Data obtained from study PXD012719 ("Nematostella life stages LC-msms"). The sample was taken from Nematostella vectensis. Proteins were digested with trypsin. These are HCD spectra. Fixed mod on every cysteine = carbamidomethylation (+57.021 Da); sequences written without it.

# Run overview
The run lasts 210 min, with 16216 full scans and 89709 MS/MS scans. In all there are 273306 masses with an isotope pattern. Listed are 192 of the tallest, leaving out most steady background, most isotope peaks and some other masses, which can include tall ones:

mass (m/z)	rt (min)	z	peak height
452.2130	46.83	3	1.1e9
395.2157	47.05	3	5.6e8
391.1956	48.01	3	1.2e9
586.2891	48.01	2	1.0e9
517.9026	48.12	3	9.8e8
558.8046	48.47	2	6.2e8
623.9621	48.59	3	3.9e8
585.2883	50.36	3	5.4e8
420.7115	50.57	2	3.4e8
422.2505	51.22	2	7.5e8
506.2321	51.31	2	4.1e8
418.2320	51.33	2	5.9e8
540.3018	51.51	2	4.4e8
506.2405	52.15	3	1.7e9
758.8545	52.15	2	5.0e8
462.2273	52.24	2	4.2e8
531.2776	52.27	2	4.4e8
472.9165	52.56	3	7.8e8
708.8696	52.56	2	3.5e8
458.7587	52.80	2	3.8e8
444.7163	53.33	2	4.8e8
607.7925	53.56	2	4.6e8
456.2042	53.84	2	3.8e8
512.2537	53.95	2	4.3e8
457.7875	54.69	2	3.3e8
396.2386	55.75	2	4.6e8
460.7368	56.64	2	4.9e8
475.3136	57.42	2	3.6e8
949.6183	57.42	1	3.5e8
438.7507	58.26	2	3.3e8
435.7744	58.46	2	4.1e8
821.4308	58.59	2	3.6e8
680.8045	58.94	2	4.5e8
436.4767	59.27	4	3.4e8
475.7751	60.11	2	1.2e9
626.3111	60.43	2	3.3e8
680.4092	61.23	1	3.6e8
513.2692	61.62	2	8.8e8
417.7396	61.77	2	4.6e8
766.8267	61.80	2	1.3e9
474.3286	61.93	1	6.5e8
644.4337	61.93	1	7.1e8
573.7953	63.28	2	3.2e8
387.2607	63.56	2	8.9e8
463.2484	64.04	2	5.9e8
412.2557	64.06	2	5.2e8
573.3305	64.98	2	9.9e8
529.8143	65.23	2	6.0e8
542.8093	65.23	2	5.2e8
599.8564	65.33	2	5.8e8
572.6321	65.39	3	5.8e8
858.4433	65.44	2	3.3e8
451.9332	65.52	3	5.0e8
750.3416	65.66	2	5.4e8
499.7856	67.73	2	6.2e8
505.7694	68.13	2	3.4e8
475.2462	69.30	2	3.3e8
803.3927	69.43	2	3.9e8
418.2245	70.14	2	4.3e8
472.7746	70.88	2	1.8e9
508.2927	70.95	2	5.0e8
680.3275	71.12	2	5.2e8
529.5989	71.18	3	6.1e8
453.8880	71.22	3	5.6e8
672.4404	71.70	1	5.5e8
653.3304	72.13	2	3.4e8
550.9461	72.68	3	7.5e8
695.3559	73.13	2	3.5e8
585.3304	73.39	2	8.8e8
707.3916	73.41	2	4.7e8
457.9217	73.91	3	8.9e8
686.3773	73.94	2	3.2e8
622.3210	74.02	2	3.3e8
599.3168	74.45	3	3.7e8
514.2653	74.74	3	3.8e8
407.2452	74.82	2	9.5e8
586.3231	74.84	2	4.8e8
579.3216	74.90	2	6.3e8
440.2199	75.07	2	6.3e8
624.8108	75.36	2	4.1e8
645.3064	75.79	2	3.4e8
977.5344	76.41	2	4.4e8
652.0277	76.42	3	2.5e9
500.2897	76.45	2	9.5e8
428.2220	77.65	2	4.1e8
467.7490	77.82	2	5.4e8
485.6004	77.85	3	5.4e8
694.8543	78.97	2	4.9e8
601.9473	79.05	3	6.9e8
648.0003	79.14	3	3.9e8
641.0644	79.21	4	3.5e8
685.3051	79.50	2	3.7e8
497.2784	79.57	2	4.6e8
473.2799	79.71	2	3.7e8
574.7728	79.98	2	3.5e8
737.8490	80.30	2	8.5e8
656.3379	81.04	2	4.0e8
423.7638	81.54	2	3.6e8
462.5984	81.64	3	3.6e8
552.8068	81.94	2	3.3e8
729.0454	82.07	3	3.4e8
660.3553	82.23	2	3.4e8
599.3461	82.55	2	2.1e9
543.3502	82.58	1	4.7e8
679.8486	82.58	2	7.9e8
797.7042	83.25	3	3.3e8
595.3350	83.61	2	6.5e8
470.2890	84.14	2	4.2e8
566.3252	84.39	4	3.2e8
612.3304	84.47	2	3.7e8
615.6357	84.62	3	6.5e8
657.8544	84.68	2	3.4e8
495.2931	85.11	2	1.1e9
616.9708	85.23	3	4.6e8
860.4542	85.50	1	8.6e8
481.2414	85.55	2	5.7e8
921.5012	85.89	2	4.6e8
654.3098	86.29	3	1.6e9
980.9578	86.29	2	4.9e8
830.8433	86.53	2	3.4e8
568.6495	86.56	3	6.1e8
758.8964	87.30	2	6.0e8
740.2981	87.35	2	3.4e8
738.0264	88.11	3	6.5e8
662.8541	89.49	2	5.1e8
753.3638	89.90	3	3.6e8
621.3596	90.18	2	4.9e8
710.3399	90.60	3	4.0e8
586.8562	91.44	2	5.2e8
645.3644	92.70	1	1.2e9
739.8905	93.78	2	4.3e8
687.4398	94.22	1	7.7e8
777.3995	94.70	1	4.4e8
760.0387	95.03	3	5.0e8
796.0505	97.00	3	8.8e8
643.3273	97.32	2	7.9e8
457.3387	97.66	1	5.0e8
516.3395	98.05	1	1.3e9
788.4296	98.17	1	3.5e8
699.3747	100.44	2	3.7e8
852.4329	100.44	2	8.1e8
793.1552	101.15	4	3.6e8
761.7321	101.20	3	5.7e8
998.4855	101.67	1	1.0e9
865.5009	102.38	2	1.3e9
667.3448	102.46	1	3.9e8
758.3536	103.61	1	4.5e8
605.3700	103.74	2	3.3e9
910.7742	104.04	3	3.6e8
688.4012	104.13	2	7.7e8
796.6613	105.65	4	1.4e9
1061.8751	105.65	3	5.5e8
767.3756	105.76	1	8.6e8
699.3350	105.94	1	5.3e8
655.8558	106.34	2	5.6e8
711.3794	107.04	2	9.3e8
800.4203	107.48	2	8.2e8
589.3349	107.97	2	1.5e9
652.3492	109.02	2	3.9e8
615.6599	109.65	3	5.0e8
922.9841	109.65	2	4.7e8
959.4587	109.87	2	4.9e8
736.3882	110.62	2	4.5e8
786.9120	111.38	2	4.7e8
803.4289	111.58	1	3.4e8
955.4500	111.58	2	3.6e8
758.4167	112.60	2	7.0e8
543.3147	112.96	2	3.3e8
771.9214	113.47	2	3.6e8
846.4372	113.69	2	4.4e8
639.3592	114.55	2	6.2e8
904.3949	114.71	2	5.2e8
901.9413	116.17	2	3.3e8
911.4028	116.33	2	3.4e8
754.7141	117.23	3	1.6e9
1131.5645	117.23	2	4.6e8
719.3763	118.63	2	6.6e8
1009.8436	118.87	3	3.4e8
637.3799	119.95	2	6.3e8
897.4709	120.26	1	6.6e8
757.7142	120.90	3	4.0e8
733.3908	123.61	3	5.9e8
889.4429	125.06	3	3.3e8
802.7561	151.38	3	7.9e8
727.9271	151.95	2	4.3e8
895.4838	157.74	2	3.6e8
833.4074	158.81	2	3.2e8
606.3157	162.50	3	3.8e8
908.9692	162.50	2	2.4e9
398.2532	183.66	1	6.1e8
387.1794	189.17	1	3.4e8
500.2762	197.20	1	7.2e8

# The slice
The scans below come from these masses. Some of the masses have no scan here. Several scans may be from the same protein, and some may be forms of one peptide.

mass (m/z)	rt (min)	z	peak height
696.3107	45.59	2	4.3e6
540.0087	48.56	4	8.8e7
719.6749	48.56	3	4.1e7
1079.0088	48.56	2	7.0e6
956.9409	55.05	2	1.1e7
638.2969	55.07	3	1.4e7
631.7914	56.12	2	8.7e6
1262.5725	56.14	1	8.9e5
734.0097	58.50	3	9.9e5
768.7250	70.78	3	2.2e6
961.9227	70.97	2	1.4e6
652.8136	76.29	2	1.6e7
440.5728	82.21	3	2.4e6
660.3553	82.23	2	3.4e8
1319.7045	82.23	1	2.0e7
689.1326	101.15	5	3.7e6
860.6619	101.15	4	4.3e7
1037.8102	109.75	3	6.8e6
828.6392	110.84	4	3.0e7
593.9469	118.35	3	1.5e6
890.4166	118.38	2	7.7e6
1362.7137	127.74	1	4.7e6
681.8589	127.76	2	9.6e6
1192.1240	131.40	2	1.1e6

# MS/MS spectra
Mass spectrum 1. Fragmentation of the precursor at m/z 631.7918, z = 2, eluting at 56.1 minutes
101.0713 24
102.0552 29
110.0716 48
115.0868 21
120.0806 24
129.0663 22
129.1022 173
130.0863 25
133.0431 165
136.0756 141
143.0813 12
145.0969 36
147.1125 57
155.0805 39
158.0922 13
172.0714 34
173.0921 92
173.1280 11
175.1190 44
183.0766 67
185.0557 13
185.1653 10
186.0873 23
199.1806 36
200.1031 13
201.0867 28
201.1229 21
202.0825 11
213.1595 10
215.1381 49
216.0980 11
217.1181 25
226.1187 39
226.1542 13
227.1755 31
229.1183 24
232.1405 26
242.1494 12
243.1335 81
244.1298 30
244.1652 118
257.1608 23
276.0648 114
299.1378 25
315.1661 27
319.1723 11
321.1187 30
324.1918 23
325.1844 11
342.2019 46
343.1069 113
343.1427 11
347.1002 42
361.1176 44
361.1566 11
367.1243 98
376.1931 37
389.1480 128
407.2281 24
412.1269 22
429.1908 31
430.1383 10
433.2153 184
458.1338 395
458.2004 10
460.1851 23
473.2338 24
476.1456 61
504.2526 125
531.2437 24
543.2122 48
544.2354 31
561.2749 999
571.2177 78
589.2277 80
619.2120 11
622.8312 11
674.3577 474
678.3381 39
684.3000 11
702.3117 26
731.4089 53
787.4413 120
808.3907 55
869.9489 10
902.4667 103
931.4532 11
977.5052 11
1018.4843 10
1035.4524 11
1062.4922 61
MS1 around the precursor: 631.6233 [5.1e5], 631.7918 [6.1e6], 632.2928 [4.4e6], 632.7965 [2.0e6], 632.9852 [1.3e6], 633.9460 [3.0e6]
Assignment: EACDLIGAGGSGR
Probability: 99%
From: VWFA domain-containing protein (NEMVEDRAFT_v1g245710, A7SJN0)
Annotated peaks:
561.27  y7
674.36  y8
458.13  b4-H2O
433.22  y5
133.04  imm(C(cam))
389.15  internal CDL
504.25  y6
787.44  y9
276.06  internal CD
343.11  b3-H2O
902.47  y10
173.09  a2
589.23  b5
571.22  b5-H2O
183.08  b2-H2O
476.15  b4
1062.49  y11
342.20  internal DLI
361.12  b3
175.12  y1
347.10  internal ACD
376.19  y4
199.18  internal LI-CO
227.18  internal LI
102.06  a1
201.09  b2
702.31  b6
232.14  y2
229.12  internal DL
101.07  internal GA-CO
460.19  internal ACDL
186.09  internal GAG
129.07  internal GA
201.12  internal DL-CO
158.09  y1-NH3
242.15  internal IGA
202.08  internal GGS
684.30  b6-H2O
319.17  y3

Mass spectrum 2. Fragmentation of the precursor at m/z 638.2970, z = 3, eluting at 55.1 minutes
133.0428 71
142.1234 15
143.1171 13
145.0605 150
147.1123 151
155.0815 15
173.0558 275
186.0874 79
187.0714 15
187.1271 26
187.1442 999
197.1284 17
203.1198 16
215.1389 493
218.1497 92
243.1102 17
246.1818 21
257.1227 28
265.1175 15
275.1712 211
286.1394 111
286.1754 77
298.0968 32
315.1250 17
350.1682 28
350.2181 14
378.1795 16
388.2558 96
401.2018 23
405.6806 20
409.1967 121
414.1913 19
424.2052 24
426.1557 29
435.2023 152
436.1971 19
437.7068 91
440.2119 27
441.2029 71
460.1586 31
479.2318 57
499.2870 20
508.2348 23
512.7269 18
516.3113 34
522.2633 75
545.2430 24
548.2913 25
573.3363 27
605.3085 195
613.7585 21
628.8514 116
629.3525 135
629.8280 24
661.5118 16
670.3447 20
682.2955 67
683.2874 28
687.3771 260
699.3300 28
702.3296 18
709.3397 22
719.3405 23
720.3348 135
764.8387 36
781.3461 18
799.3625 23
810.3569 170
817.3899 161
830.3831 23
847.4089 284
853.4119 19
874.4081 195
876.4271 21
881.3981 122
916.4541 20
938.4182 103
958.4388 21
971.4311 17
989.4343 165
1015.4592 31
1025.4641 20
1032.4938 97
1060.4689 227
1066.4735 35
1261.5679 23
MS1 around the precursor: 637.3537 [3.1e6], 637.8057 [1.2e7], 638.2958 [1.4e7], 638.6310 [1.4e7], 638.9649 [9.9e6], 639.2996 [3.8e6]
Assignment: [+43.0058]-EIVHCQAGQCGNQIGAK
Probability: 90%
From: Tubulin beta chain (NEMVEDRAFT_v1g167737, A7S8I3)
Annotated peaks:
847.41  y8
173.06  b1
687.38  y7
275.17  y3
810.36  b6
147.11  y1
145.06  a1
881.40  b7
286.14  b2
938.42  b8
1032.49  y10
388.26  y4
218.15  y2
522.26  b4
133.04  imm(C(cam))
441.20  b7²⁺
682.30  b5
764.84  y14²⁺
1066.47  b9
516.31  y5
460.16  internal QCGN
1015.46  y10-NH3
426.16  internal HCQ
257.12  internal QAG
424.21  y8²⁺
508.23  y10-NH3²⁺
830.38  y8-NH3
613.76  b10²⁺
958.44  y9-NH3
499.29  y5-NH3
405.68  b6²⁺
670.34  y7-NH3
350.22  internal IVH

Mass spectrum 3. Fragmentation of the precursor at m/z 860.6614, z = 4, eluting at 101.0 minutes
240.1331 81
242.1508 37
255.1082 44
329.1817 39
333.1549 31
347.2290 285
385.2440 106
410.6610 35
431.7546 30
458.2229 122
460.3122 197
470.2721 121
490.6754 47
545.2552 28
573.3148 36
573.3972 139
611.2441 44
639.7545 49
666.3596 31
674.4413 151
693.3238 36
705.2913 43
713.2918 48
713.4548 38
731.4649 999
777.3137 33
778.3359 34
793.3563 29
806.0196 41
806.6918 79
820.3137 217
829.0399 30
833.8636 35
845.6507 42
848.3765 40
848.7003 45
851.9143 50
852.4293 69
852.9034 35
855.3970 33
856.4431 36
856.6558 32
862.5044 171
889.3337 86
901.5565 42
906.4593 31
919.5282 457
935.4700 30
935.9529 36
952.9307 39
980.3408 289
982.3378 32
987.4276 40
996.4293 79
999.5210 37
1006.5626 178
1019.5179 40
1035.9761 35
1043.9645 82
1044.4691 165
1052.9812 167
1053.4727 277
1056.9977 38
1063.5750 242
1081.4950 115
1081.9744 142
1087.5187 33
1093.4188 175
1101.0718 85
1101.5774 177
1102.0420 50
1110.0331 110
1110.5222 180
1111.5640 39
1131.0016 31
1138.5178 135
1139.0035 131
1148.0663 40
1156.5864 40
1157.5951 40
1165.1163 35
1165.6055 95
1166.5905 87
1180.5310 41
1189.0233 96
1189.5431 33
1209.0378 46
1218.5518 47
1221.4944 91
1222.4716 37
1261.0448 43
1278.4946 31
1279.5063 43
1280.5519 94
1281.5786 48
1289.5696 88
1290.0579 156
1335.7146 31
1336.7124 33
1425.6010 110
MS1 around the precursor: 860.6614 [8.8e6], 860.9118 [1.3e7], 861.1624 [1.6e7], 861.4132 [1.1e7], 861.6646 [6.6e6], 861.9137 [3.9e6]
Assignment: KEAESCDCIQGFQLTHSLGGGTGSGMGTLLISK
Probability: 50%
Competing matches: KEAESCDCLQGFQLTHSLGGGTGSGMGTLLISK - 50%
From: Tubulin beta chain (NEMVEDRAFT_v1g167737, A7S8I3)
Annotated peaks for the first candidate:
731.46  y7
919.53  y9
980.34  b8
347.23  y3
1063.58  y11
820.31  b7
460.31  y4
1006.56  y10
1101.58  y23-NH3²⁺
1093.42  b9
862.50  y8
1052.98  b18²⁺
1044.47  b18-NH3²⁺
674.44  y6
573.40  y5
1138.52  b21²⁺
458.22  b4
1081.50  b19²⁺
1425.60  b12
385.24  internal GTLL
1189.02  b22²⁺
1165.61  y24-NH3²⁺
1280.55  b25-H2O²⁺
1221.49  b10
1289.57  b25²⁺
1101.07  y23-H2O²⁺
1043.96  b18-H2O²⁺
240.13  b2-H2O
996.43  b17²⁺
639.75  b11²⁺
713.29  b12²⁺
490.68  b8²⁺
1209.04  b23-NH3²⁺
611.24  b10²⁺
1261.04  b24²⁺
705.29  b6
1279.51  b11 iso1
1180.53  b22-NH3²⁺
987.43  b17-H2O²⁺
952.93  b16²⁺
329.18  b3
713.45  y7-H2O
242.15  internal IQ
999.52  y21-NH3²⁺
833.86  b14²⁺
410.66  b7²⁺
1165.12  y24-H2O²⁺
777.31  b13²⁺
1336.71  y15 iso1
1335.71  y15
1278.49  b11
333.15  internal QGF
431.75  y8²⁺
545.26  b5

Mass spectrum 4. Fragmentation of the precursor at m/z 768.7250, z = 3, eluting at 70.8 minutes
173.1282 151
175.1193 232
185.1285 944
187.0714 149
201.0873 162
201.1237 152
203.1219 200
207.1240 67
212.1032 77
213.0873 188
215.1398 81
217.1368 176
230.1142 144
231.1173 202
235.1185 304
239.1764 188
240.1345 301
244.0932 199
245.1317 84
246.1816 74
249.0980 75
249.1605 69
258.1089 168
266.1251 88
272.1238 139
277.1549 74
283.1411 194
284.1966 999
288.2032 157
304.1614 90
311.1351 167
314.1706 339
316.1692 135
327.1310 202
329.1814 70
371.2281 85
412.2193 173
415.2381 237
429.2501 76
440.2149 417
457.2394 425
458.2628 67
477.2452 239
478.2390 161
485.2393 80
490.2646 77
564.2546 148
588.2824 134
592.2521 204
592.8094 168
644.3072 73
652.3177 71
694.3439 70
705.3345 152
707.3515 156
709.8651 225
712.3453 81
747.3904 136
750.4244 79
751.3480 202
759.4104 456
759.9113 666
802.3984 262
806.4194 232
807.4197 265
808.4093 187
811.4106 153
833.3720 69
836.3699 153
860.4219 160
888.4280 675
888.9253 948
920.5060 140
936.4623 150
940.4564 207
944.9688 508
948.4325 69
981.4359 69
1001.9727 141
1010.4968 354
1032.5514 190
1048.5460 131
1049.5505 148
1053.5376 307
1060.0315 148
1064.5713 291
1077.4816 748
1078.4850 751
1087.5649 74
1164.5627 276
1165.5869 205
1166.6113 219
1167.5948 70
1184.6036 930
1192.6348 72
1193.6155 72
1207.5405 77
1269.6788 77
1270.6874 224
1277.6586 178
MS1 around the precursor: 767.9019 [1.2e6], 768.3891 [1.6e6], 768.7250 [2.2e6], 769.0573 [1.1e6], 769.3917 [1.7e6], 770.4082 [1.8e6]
Assignment: ALVMIGDANPHPPSYHLNTQK picked at isotope +1
Probability: 90%
From: VWFA domain-containing protein (NEMVEDRAFT_v1g245710, A7SJN0)
Annotated peaks:
284.20  b3
888.93  y16²⁺ iso1
185.13  b2
1184.60  y10
888.43  y16²⁺
944.97  y17²⁺
457.24  internal LNTQ
1010.50  y18²⁺
802.40  y14²⁺
415.24  b4
709.87  y12²⁺
1166.61  y10-H2O
244.09  internal GDA
283.14  internal ANP
592.81  y10²⁺
936.46  y17-NH3²⁺
1060.03  y19²⁺
1001.97  y18-NH3²⁺
712.35  internal PSYHLN
490.26  y4
1087.56  y9
1167.59  y10-NH3
329.18  internal LNT

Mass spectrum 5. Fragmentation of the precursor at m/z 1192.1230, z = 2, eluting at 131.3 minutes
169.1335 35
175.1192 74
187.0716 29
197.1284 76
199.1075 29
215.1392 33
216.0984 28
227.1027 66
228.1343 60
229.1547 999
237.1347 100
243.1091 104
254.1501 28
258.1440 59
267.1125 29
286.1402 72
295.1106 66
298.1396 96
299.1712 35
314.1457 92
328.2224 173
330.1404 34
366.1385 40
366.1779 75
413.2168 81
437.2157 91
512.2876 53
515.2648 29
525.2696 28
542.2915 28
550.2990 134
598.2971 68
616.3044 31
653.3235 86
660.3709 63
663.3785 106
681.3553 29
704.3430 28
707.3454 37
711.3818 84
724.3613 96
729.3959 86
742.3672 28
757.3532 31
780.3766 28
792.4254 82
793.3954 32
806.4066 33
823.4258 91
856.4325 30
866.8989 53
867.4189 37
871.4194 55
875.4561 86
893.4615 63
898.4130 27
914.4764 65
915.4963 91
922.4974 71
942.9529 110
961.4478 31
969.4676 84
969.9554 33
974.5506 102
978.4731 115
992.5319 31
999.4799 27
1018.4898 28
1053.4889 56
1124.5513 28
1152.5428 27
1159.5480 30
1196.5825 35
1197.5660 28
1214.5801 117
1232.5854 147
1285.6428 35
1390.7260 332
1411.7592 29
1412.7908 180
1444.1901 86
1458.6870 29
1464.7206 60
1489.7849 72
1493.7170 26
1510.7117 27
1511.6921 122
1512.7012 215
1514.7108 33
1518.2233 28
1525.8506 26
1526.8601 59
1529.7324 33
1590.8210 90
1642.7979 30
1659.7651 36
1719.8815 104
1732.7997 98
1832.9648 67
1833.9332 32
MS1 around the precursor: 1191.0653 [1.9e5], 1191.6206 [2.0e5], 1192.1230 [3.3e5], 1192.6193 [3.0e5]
Assignment: VHEALLETVPLLQEITEYER picked at isotope +1
Probability: 90%
From: cAMP-dependent protein kinase type II regulatory subunit (NEMVEDRAFT_v1g169332, A7SDH8)
Annotated peaks:
1390.73  y11
550.30  b5
663.38  b6
1719.88  y14
237.13  b2
437.22  b4
1590.82  y13
875.46  b8-H2O
792.43  b7
366.18  b3
175.12  y1
1489.78  y12
1832.96  y15
893.46  b8
992.53  b9

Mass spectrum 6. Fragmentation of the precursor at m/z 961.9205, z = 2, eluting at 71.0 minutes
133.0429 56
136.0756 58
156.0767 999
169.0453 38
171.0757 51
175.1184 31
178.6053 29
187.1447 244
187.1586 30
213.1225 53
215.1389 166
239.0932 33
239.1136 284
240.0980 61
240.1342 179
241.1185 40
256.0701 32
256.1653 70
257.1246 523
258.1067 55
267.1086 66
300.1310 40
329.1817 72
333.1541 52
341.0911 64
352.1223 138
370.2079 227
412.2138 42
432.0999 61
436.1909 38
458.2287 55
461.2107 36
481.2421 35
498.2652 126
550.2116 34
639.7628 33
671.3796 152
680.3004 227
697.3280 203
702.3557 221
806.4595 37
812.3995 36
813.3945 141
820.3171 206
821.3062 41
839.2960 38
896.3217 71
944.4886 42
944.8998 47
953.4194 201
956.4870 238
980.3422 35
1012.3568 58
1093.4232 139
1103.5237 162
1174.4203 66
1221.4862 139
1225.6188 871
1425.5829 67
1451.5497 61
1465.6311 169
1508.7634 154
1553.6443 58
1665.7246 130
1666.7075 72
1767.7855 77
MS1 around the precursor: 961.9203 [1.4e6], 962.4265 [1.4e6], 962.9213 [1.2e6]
Assignment: KEAESCDCIQGFQLTH
Probability: 50%
Competing matches: KEAESCDCLQGFQLTH - 50%
From: Tubulin beta chain (NEMVEDRAFT_v1g167737, A7S8I3)
Annotated peaks for the first candidate:
156.08  y1
257.12  y2
239.11  y2-H2O
187.14  internal LT-CO
370.21  y3
702.36  y6
820.32  b7
953.42  precursor-NH3²⁺
240.13  b2-H2O
1465.63  y12
215.14  internal LT
1103.52  y9
813.39  y7-NH3
1093.42  b9
1221.49  b10
1665.72  y14
498.27  y4
1767.79  b15
329.18  b3
1666.71  b14
1425.58  b12
1553.64  b13
133.04  imm(C(cam))
458.23  b4
333.15  internal QGF
241.12  b2-NH3
812.40  y7-H2O
461.21  internal QGFQ
980.34  b8
481.24  y4-NH3
639.76  b11²⁺

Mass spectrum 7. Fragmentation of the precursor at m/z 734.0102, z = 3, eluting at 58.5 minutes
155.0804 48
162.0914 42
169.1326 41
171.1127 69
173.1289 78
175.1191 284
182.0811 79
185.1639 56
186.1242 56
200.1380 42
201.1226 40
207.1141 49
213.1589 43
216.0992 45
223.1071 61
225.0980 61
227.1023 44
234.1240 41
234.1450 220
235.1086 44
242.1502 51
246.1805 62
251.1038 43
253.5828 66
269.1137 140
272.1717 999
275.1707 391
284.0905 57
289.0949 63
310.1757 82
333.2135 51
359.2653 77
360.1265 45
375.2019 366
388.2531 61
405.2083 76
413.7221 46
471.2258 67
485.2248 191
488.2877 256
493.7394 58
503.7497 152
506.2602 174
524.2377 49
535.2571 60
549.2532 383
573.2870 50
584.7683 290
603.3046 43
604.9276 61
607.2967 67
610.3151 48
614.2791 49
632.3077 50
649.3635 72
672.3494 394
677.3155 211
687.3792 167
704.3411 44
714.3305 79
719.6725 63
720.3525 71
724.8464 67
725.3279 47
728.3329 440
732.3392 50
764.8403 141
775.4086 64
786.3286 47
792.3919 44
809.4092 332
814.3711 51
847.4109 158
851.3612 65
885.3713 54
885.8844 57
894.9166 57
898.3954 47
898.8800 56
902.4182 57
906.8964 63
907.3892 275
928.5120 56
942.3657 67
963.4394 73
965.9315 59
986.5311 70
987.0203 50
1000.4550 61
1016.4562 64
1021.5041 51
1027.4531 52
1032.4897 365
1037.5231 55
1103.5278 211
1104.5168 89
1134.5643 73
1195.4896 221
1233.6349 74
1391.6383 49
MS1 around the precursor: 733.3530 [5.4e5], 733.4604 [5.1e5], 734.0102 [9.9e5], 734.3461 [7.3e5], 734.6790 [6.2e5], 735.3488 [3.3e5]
Assignment: [+43.0058]-MREIVHCQAGQCGNQIGAK
Probability: 30%
From: Tubulin beta chain (NEMVEDRAFT_v1g167737, A7S8I3), if the peptide is right
Annotated peaks:
728.33  precursor-NH3³⁺
672.35  b5
275.17  y3
549.25  b8²⁺
1032.49  y10
809.41  b6
584.77  b9²⁺
1103.53  y11
677.32  b11²⁺
485.22  b7²⁺
687.38  y7
847.41  y8
764.84  y14²⁺
405.21  b6²⁺
963.44  b16²⁺
906.90  b15²⁺
388.25  y4
1027.45  b18²⁺
814.37  y15²⁺
242.15  internal IGA
573.29  b4
1391.64  y13
792.39  b6-NH3
200.14  y2-H2O
201.12  y2-NH3

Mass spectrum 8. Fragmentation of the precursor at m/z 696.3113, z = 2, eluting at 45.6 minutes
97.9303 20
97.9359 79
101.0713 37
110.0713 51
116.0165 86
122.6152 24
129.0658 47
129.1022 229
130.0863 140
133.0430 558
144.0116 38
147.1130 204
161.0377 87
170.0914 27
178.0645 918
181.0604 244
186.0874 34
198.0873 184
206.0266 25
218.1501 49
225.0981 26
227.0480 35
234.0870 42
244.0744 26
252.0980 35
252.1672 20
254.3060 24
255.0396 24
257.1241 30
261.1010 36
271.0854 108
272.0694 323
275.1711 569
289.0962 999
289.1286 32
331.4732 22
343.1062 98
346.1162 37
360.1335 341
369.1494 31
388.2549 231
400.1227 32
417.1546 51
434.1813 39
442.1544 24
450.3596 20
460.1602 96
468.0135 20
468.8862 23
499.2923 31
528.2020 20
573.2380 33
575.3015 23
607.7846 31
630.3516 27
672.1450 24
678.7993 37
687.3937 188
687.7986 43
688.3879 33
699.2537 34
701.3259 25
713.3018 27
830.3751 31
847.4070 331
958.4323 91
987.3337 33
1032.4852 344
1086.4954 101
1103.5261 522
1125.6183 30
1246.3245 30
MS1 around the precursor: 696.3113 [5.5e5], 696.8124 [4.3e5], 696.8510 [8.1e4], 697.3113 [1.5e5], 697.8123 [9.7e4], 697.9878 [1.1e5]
Compared with scan 2, the neutral mass is about 521.26 Da lighter. The peaks in common include scan 2's y1, y2, y3, y4, y8 and y10. Shifted by that mass: that scan's b6 to 289.10 (b2 here), b7 to 360.13 (b3 here), b8 to 417.15 (b4 here).
Assignment: CQAGQCGNQIGAK
Probability: 99%
From: Tubulin beta chain (NEMVEDRAFT_v1g167737, A7S8I3)
Annotated peaks:
289.10  b2
275.17  y3
133.04  a1
1103.53  y11
1032.49  y10
360.13  b3
847.41  y8
272.07  b2-NH3
388.25  y4
129.10  y1-H2O
147.11  y1
130.09  y1-NH3
271.09  b2-H2O
1086.50  y11-NH3
343.11  b3-NH3
460.16  internal QCGN
958.43  y9-NH3
417.15  b4
218.15  y2
129.07  internal AG
687.80  precursor-NH3²⁺
101.07  imm(Q)
346.12  internal GQC
261.10  a2
186.09  internal GQ
987.33  b9-NH3
607.78  y12-NH3²⁺
499.29  y5-NH3
830.38  y8-NH3
257.12  internal QAG
630.35  y6

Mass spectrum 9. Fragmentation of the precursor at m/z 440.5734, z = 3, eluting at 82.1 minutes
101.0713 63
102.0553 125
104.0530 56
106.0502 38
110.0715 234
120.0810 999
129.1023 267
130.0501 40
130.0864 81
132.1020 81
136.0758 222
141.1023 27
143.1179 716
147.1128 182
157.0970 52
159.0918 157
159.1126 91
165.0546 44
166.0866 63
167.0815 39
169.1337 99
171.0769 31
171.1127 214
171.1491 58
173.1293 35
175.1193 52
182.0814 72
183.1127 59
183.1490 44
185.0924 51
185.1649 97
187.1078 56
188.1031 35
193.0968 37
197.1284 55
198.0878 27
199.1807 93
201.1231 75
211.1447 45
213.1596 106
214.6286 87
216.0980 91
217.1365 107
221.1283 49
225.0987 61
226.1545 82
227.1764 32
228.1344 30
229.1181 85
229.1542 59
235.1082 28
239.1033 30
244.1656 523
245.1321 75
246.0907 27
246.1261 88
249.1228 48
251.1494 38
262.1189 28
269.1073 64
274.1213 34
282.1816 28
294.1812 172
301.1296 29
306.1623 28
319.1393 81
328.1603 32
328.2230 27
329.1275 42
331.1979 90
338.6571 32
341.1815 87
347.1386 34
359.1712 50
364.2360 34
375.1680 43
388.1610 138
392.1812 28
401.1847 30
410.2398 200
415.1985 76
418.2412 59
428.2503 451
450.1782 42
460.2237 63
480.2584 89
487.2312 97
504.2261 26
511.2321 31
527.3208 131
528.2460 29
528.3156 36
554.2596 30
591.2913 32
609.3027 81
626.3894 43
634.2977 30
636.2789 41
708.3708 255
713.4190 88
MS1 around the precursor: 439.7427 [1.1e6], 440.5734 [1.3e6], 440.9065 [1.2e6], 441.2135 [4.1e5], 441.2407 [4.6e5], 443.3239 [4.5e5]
Assignment: IMNTFSVVPSPK
Probability: 99%
From: Tubulin beta chain (NEMVEDRAFT_v1g167737, A7S8I3)
Annotated peaks:
120.08  imm(F)
244.17  y2
428.25  y4
129.10  y1-H2O
410.24  y4-H2O
147.11  y1
527.32  y5
217.14  a2
331.20  y3
713.42  y7
214.63  y4²⁺
226.15  y2-H2O
130.09  y1-NH3
245.13  b2
460.22  b4
104.05  imm(M)
157.10  y3-H2O²⁺
359.17  b3
626.39  y6
329.13  internal MNT-H2O
347.14  internal MNT

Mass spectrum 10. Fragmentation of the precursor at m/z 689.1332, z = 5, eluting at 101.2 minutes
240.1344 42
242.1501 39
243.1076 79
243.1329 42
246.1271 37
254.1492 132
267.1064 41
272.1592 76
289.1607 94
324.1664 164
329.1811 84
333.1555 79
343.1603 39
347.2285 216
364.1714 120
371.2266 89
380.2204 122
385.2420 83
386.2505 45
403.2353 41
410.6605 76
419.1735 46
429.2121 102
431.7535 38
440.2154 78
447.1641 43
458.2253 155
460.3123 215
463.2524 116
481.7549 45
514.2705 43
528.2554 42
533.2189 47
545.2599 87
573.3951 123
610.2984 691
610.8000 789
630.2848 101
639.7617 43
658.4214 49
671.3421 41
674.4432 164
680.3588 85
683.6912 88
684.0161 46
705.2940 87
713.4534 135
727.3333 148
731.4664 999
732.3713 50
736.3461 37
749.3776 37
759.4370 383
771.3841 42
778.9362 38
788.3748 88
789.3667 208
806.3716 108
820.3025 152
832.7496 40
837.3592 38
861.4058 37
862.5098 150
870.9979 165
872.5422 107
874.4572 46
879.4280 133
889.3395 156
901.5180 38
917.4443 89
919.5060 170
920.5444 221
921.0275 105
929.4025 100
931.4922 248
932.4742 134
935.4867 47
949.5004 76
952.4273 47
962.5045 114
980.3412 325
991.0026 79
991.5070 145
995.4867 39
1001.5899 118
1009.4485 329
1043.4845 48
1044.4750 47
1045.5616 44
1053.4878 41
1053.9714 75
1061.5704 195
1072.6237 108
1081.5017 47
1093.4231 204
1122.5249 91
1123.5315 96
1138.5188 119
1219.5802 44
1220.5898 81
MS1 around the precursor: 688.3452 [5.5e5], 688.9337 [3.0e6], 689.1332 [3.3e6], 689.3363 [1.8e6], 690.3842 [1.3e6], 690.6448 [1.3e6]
Assignment: KEAESCDCIQGFQLTHSLGGGTGSGMGTLLISK picked at isotope +2
Probability: 50%
Competing matches: KEAESCDCLQGFQLTHSLGGGTGSGMGTLLISK picked at isotope +2 - 50%
From: Tubulin beta chain (NEMVEDRAFT_v1g167737, A7S8I3)
Annotated peaks for the first candidate:
731.47  y7
980.34  b8
347.23  y3
460.31  y4
1093.42  b9
674.44  y6
458.23  b4
820.30  b7
862.51  y8
713.45  y7-H2O
254.15  internal GTL-H2O
573.40  y5
1138.52  b21²⁺
705.29  b6
545.26  b5
329.18  b3
385.24  internal GTLL
333.16  internal QGF
440.22  b4-H2O
272.16  internal GTL
410.66  b7²⁺
1044.48  b18-NH3²⁺
935.49  y20-NH3²⁺
1081.50  b19²⁺
1045.56  y11-H2O
639.76  b11²⁺
240.13  b2-H2O
901.52  y9-H2O
431.75  y8²⁺

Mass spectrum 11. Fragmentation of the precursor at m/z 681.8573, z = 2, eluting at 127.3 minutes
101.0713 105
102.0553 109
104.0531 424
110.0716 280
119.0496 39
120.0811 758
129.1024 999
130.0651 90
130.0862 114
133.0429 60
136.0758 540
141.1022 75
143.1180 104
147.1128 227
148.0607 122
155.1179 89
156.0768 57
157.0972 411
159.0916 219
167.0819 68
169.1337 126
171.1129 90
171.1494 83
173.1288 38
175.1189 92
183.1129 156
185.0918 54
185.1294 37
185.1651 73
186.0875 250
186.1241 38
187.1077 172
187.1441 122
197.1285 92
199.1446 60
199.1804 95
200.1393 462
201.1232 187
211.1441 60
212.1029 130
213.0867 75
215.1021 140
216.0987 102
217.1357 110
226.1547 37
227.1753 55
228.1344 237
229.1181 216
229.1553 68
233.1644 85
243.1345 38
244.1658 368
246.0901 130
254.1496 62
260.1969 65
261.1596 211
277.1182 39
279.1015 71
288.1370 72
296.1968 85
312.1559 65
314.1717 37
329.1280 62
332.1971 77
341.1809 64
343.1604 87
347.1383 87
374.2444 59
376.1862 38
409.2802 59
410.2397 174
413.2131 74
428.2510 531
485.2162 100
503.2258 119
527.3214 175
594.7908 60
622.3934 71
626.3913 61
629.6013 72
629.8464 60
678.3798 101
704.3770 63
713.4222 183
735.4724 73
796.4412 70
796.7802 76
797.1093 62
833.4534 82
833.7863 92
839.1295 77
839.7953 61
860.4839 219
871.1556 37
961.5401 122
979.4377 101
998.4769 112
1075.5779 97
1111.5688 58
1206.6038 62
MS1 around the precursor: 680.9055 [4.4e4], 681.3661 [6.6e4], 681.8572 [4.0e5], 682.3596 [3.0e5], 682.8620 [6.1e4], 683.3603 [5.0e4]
Against scan 9, this peptide measures about 43.00 Da heavier. Recurring here: scan 9's y1, y2, y4, y5, y6 and y7. Moved by the same mass: that scan's b2 to 288.14, b4 to 503.23.
Assignment: [+43.0058]-IMNTFSVVPSPK
Probability: 90%
From: Tubulin beta chain (NEMVEDRAFT_v1g167737, A7S8I3)
Annotated peaks:
129.10  a1
120.08  imm(F)
428.25  y4
104.05  imm(M)
157.10  b1
244.17  y2
147.11  y1
860.48  y8
713.42  y7
527.32  y5
410.24  y4-H2O
961.54  y9
503.23  b4
130.09  y1-NH3
485.22  b4-H2O
1075.58  y10
347.14  internal MNT
296.20  internal VVP
288.14  b2
1206.60  y11
329.13  internal MNT-H2O
626.39  y6
226.15  y2-H2O
314.17  y3-NH3

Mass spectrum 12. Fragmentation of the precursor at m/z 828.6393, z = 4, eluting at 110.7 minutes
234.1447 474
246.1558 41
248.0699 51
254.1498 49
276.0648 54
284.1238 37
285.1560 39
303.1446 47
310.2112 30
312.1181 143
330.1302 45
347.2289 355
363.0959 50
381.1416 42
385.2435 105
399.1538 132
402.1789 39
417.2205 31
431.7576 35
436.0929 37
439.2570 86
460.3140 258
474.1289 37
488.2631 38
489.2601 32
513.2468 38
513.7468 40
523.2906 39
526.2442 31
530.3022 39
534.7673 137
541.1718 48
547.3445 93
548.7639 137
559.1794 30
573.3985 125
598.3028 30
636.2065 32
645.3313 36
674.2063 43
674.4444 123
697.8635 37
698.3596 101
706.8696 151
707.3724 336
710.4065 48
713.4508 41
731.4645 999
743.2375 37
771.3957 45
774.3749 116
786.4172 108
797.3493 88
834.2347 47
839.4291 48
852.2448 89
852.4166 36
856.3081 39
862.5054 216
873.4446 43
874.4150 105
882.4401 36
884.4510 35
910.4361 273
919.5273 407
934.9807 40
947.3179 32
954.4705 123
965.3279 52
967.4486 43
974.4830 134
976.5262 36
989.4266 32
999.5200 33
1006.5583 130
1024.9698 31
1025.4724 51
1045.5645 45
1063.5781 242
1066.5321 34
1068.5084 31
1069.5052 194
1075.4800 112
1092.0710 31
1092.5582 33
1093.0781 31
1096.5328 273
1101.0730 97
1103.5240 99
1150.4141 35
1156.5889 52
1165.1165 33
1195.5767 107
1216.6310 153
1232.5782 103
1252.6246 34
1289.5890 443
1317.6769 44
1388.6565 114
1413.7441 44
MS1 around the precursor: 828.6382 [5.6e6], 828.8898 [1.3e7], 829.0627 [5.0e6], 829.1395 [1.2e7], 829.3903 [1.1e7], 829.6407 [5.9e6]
Assignment: EAESCDCIQGFQLTHSLGGGTGSGMGTLLISK
Probability: 45%
Competing matches: EAESCDCLQGFQLTHSLGGGTGSGMGTLLISK - 45%
From: Tubulin beta chain (NEMVEDRAFT_v1g167737, A7S8I3)
Annotated peaks for the first candidate:
731.46  y7
234.14  y2
919.53  y9
347.23  y3
460.31  y4
1063.58  y11
862.51  y8
312.12  b3-H2O
399.15  b4-H2O
1006.56  y10
573.40  y5
674.44  y6
385.24  internal GTLL
1101.07  y23-H2O²⁺
852.24  b7
276.06  internal CD
965.33  b8
248.07  internal SC
363.10  internal SCD
834.23  b7-H2O
330.13  b3
1045.56  y11-H2O
1317.68  y15-H2O
674.21  b6-H2O
713.45  y7-H2O
523.29  y11-H2O²⁺
402.18  internal CIQ
285.16  internal LGGG
436.09  internal CDC
431.76  y8²⁺
1150.41  b10
999.52  y21-NH3²⁺
947.32  b8-H2O
559.18  b5-H2O

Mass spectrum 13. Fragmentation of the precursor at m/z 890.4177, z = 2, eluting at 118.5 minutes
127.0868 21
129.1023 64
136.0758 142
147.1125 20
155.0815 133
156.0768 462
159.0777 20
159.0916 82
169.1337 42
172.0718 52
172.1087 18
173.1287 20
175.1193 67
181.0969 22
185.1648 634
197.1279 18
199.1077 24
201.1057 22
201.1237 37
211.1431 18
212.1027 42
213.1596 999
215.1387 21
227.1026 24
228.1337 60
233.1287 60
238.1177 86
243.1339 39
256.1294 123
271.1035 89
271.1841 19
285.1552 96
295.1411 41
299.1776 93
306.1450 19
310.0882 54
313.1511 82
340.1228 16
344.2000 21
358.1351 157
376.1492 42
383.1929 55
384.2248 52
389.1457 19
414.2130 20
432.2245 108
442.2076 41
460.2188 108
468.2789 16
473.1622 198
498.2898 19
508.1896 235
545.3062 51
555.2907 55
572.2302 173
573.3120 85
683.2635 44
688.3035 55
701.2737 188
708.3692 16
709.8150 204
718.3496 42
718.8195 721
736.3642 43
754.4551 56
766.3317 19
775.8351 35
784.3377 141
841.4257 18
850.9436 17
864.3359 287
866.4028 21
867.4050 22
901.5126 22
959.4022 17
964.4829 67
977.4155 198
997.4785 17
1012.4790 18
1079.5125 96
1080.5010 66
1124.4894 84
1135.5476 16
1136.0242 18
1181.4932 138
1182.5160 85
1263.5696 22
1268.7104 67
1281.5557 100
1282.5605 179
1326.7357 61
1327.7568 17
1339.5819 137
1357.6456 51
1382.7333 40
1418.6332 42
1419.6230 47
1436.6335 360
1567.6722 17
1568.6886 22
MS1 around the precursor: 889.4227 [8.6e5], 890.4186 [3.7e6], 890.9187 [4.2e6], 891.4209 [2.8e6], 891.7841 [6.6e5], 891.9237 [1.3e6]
Assignment: VLMPGTGFLYEVDSDH
Probability: 99%
From: VWFA domain-containing protein (NEMVEDRAFT_v1g245710, A7SJN0)
Annotated peaks:
213.16  b2
718.82  y13²⁺
185.16  a2
156.08  y1
1436.63  y13
864.34  y7
709.82  y13-H2O²⁺
473.16  y4
977.42  y8
701.27  y6
1282.56  y11
572.23  y5
358.14  y3
136.08  imm(Y)
784.34  y14²⁺
1339.58  y12
155.08  internal PG
256.13  internal PGT
460.22  internal PGTGF
271.10  y2
238.12  internal PGT-H2O
1124.49  y9
313.15  internal PGTG
683.26  y6-H2O
1418.63  y13-H2O
1568.69  y14 iso1
127.09  internal PG-CO
344.20  b3
159.08  internal GT
306.15  internal TGF
1567.67  y14
959.40  y8-H2O
340.12  y3-H2O

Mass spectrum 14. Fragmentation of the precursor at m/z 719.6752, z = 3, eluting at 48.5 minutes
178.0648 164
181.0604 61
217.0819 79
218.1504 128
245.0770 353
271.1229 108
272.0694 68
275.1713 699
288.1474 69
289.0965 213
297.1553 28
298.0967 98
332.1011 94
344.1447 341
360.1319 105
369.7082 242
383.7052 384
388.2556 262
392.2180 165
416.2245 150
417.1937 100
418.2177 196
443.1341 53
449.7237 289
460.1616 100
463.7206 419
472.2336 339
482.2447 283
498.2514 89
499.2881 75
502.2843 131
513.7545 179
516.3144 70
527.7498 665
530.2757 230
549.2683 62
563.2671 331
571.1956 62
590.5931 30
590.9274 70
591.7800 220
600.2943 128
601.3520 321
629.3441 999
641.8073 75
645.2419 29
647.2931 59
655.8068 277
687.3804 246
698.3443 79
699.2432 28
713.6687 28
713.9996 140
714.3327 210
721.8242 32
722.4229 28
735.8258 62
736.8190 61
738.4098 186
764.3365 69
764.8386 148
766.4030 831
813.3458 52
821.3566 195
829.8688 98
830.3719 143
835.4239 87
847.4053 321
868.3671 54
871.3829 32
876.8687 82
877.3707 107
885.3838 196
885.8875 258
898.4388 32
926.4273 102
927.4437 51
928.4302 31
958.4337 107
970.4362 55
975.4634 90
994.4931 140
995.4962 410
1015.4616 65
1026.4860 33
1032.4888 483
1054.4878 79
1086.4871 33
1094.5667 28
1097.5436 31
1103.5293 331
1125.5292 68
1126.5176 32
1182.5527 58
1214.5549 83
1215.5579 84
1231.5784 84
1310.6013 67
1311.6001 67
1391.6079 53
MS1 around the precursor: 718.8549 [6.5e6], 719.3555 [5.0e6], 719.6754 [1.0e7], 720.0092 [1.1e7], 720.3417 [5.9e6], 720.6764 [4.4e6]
Relative to scan 8, the neutral mass is about 765.40 Da heavier. The peaks in common include scan 8's y2, y3, y4, y8, y10 and y11. Shifted by that mass: that scan's b2 to 1054.49 (b8 here), b3 to 1125.53 (b9 here), b4 to 1182.55 (b10 here).
Assignment: MREIVHCQAGQCGNQIGAK
Probability: 99%
From: Tubulin beta chain (NEMVEDRAFT_v1g167737, A7S8I3)
Annotated peaks:
629.34  b5
766.40  b6
275.17  y3
527.75  b8²⁺
1032.49  y10
463.72  b7²⁺
383.71  b6²⁺
1103.53  y11
563.27  b9²⁺
601.35  a5
847.41  y8
655.81  b11²⁺
388.26  y4
885.89  b15²⁺ iso1
687.38  y7
530.28  b4
591.78  b10²⁺
289.10  internal CQ
714.33  precursor-NH3³⁺ iso1
885.38  b15²⁺
821.36  b14²⁺
738.41  a6
764.84  y14²⁺
830.37  y8-NH3
714.00  precursor-NH3³⁺
502.28  a4
218.15  y2
271.12  b2-NH3
958.43  y9-NH3
877.37  b15-NH3²⁺ iso1
360.13  internal CQA
926.43  b7
460.16  internal QCGN
417.19  b3
298.10  internal HC
332.10  internal CGN
975.46  y9
1215.56  y12-NH3 iso1
1231.58  y12
1214.55  y12-NH3
876.87  b15-NH3²⁺
1054.49  b8
499.29  y5-NH3
516.31  y5
288.15  b2
764.34  b13²⁺
1125.53  b9
1311.60  b11 iso1
1310.60  b11
1015.46  y10-NH3
735.83  b12²⁺
647.29  b11-NH3²⁺
1182.55  b10
970.44  b17²⁺
1391.61  y13
1086.49  y11-NH3
898.44  a7
713.67  precursor-H2O³⁺

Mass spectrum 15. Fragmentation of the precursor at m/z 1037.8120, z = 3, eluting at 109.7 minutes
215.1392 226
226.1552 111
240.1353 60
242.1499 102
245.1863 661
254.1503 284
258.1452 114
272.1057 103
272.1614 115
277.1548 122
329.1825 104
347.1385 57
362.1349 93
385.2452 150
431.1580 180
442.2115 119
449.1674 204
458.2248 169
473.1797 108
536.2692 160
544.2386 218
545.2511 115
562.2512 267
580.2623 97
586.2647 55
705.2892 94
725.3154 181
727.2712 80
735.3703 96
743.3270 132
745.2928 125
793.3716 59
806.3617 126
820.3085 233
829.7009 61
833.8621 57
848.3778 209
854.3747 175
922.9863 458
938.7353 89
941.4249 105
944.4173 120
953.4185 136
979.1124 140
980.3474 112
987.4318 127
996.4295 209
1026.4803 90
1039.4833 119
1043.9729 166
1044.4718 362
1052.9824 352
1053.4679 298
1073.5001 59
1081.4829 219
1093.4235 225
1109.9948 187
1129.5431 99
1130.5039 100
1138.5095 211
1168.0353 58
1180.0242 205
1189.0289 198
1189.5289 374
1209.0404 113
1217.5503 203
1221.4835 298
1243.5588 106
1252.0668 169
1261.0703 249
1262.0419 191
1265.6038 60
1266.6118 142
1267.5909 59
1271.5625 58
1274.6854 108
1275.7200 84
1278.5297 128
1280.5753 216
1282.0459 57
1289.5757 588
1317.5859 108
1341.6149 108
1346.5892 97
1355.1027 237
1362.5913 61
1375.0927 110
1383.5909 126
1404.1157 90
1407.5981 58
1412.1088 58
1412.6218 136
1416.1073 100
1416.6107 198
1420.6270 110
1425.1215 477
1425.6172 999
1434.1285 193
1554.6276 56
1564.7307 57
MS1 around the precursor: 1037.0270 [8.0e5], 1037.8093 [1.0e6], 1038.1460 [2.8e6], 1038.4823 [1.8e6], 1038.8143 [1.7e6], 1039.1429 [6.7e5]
Assignment: KEAESCDCIQGFQLTHSLGGGTGSGMGTLL
Probability: 50%
Competing matches: KEAESCDCLQGFQLTHSLGGGTGSGMGTLL - 50%
From: Tubulin beta chain (NEMVEDRAFT_v1g167737, A7S8I3)
Annotated peaks for the first candidate:
1425.62  b28-NH3²⁺
245.19  y2
1289.58  b25²⁺
1425.12  b28-H2O²⁺
1189.53  b22²⁺ iso1
1044.47  b18-NH3²⁺
1052.98  b18²⁺
1221.48  b10
254.15  internal GTL-H2O
1261.07  b24²⁺
1355.10  b26²⁺
820.31  b7
215.14  internal LT
1093.42  b9
1081.48  b19²⁺
1280.58  b25-H2O²⁺
1138.51  b21²⁺
996.43  b17²⁺
1180.02  b22-H2O²⁺
1217.55  b23²⁺
1189.03  b22²⁺
1434.13  b28²⁺
1109.99  b20²⁺
458.22  b4
1252.07  b24-H2O²⁺
1043.97  b18-H2O²⁺
385.25  y4-H2O
1278.53  b11
987.43  b17-H2O²⁺
1383.59  b27²⁺
944.42  b16-NH3²⁺
272.16  internal GTL
545.25  b5
258.15  b2
1209.04  b23-NH3²⁺
980.35  b8
1375.09  b27-NH3²⁺
329.18  b3
242.15  internal IQ
1346.59  b26-NH3²⁺
735.37  y8
705.29  b6
240.14  b2-H2O
833.86  b14²⁺
347.14  internal GMGT

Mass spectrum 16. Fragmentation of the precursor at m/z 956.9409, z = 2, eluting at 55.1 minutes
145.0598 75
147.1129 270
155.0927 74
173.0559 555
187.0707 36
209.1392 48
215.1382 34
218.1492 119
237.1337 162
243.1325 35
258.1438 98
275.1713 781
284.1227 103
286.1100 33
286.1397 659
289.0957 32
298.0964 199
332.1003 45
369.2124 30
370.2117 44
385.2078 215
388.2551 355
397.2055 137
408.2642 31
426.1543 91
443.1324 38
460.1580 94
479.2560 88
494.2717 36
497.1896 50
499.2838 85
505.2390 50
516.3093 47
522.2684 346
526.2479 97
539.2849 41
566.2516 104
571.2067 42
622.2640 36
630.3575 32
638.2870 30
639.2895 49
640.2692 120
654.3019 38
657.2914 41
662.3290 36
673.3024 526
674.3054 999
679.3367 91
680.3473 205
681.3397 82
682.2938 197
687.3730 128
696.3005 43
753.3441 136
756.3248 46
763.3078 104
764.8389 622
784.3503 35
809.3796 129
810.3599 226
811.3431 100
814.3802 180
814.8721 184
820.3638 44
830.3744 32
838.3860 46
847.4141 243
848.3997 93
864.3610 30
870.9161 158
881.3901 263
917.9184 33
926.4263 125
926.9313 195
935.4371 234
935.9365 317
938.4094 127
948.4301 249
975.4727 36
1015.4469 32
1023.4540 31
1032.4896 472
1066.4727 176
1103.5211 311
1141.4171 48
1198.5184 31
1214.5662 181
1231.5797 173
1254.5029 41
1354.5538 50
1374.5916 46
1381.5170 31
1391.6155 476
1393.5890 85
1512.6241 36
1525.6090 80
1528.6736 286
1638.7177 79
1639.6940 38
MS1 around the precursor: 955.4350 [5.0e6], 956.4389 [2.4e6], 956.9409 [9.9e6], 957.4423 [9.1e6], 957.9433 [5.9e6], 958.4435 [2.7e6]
Same neutral mass as scan 2, at another charge and at about the same time. Shared peaks include that scan's y2, y3, y4, y5, y7, y8, y10 and y14²⁺.
Assignment: [+43.0058]-EIVHCQAGQCGNQIGAK
Probability: 90%
From: Tubulin beta chain (NEMVEDRAFT_v1g167737, A7S8I3)
Annotated peaks:
275.17  y3
286.14  b2
764.84  y14²⁺
173.06  b1
1391.62  y13
1032.49  y10
388.26  y4
522.27  b4
1103.52  y11
1528.67  y14
147.11  y1
881.39  b7
948.43  precursor-NH3²⁺
847.41  y8
810.36  b6
385.21  b3
298.10  internal HC
682.29  b5
1214.57  y12-NH3
814.38  y15²⁺
1066.47  b9
1231.58  y12
237.13  internal VH
870.92  y16²⁺
687.37  y7
938.41  b8
218.15  y2
763.31  b13²⁺
811.34  b14-NH3²⁺
258.14  a2
460.16  internal QCGN
426.15  internal HCQ
499.28  y5-NH3
1525.61  b13
1638.72  b14
145.06  a1
497.19  internal HCQA
209.14  internal VH-CO
516.31  y5
756.32  y14-NH3²⁺
1374.59  y13-NH3
332.10  internal CGN
696.30  y13²⁺
654.30  a5
494.27  a4
975.47  y9
630.36  y6
289.10  internal CQ
830.37  y8-NH3
1015.45  y10-NH3
864.36  b7-NH3

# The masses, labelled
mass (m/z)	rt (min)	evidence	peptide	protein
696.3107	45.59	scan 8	CQAGQCGNQIGAK	Tubulin beta chain (A7S8I3)
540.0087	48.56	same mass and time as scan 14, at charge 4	MREIVHCQAGQCGNQIGAK	Tubulin beta chain (A7S8I3)
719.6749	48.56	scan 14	MREIVHCQAGQCGNQIGAK	Tubulin beta chain (A7S8I3)
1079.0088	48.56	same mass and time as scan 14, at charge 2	MREIVHCQAGQCGNQIGAK	Tubulin beta chain (A7S8I3)
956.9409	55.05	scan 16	[+43.0058]-EIVHCQAGQCGNQIGAK	Tubulin beta chain (A7S8I3)
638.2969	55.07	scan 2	[+43.0058]-EIVHCQAGQCGNQIGAK	Tubulin beta chain (A7S8I3)
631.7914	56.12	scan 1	EACDLIGAGGSGR	VWFA domain-containing protein (A7SJN0)
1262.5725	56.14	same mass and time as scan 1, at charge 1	EACDLIGAGGSGR	VWFA domain-containing protein (A7SJN0)
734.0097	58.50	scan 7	[+43.0058]-MREIVHCQAGQCGNQIGAK (only a guess)	Tubulin beta chain (A7S8I3), if the peptide is right
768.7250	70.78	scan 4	ALVMIGDANPHPPSYHLNTQK picked at isotope +1	VWFA domain-containing protein (A7SJN0)
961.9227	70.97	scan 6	KEAESCDCIQGFQLTH (I or L uncertain)	Tubulin beta chain (A7S8I3)
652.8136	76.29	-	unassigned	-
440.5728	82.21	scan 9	IMNTFSVVPSPK	Tubulin beta chain (A7S8I3)
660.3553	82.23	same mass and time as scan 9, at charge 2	IMNTFSVVPSPK	Tubulin beta chain (A7S8I3)
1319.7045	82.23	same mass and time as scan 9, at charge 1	IMNTFSVVPSPK	Tubulin beta chain (A7S8I3)
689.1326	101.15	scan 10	KEAESCDCIQGFQLTHSLGGGTGSGMGTLLISK picked at isotope +2 (I or L uncertain)	Tubulin beta chain (A7S8I3)
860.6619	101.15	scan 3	KEAESCDCIQGFQLTHSLGGGTGSGMGTLLISK (I or L uncertain)	Tubulin beta chain (A7S8I3)
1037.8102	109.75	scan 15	KEAESCDCIQGFQLTHSLGGGTGSGMGTLL (I or L uncertain)	Tubulin beta chain (A7S8I3)
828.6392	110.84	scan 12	EAESCDCIQGFQLTHSLGGGTGSGMGTLLISK (I or L uncertain)	Tubulin beta chain (A7S8I3)
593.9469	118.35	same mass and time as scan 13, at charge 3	VLMPGTGFLYEVDSDH	VWFA domain-containing protein (A7SJN0)
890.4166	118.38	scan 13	VLMPGTGFLYEVDSDH	VWFA domain-containing protein (A7SJN0)
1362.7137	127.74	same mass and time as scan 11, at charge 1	[+43.0058]-IMNTFSVVPSPK	Tubulin beta chain (A7S8I3)
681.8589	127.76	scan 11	[+43.0058]-IMNTFSVVPSPK	Tubulin beta chain (A7S8I3)
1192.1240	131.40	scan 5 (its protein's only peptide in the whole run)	VHEALLETVPLLQEITEYER picked at isotope +1	cAMP-dependent protein kinase type II regulatory subunit (A7SDH8) (rests on one peptide)

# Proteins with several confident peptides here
- Scans 1, 4 and 13: 3 peptides of VWFA domain-containing protein (NEMVEDRAFT_v1g245710, A7SJN0). These scans cover residues 280-300, 478-490 and 511-526 of its 526 residues.
- Scans 2, 3, 6, 8, 9, 10, 11, 12, 14, 15 and 16: 8 peptides of Tubulin beta chain (NEMVEDRAFT_v1g167737, A7S8I3). These scans cover residues 1-19, 122-154 and 163-174 of its 446 residues. Scan 7 may belong here too.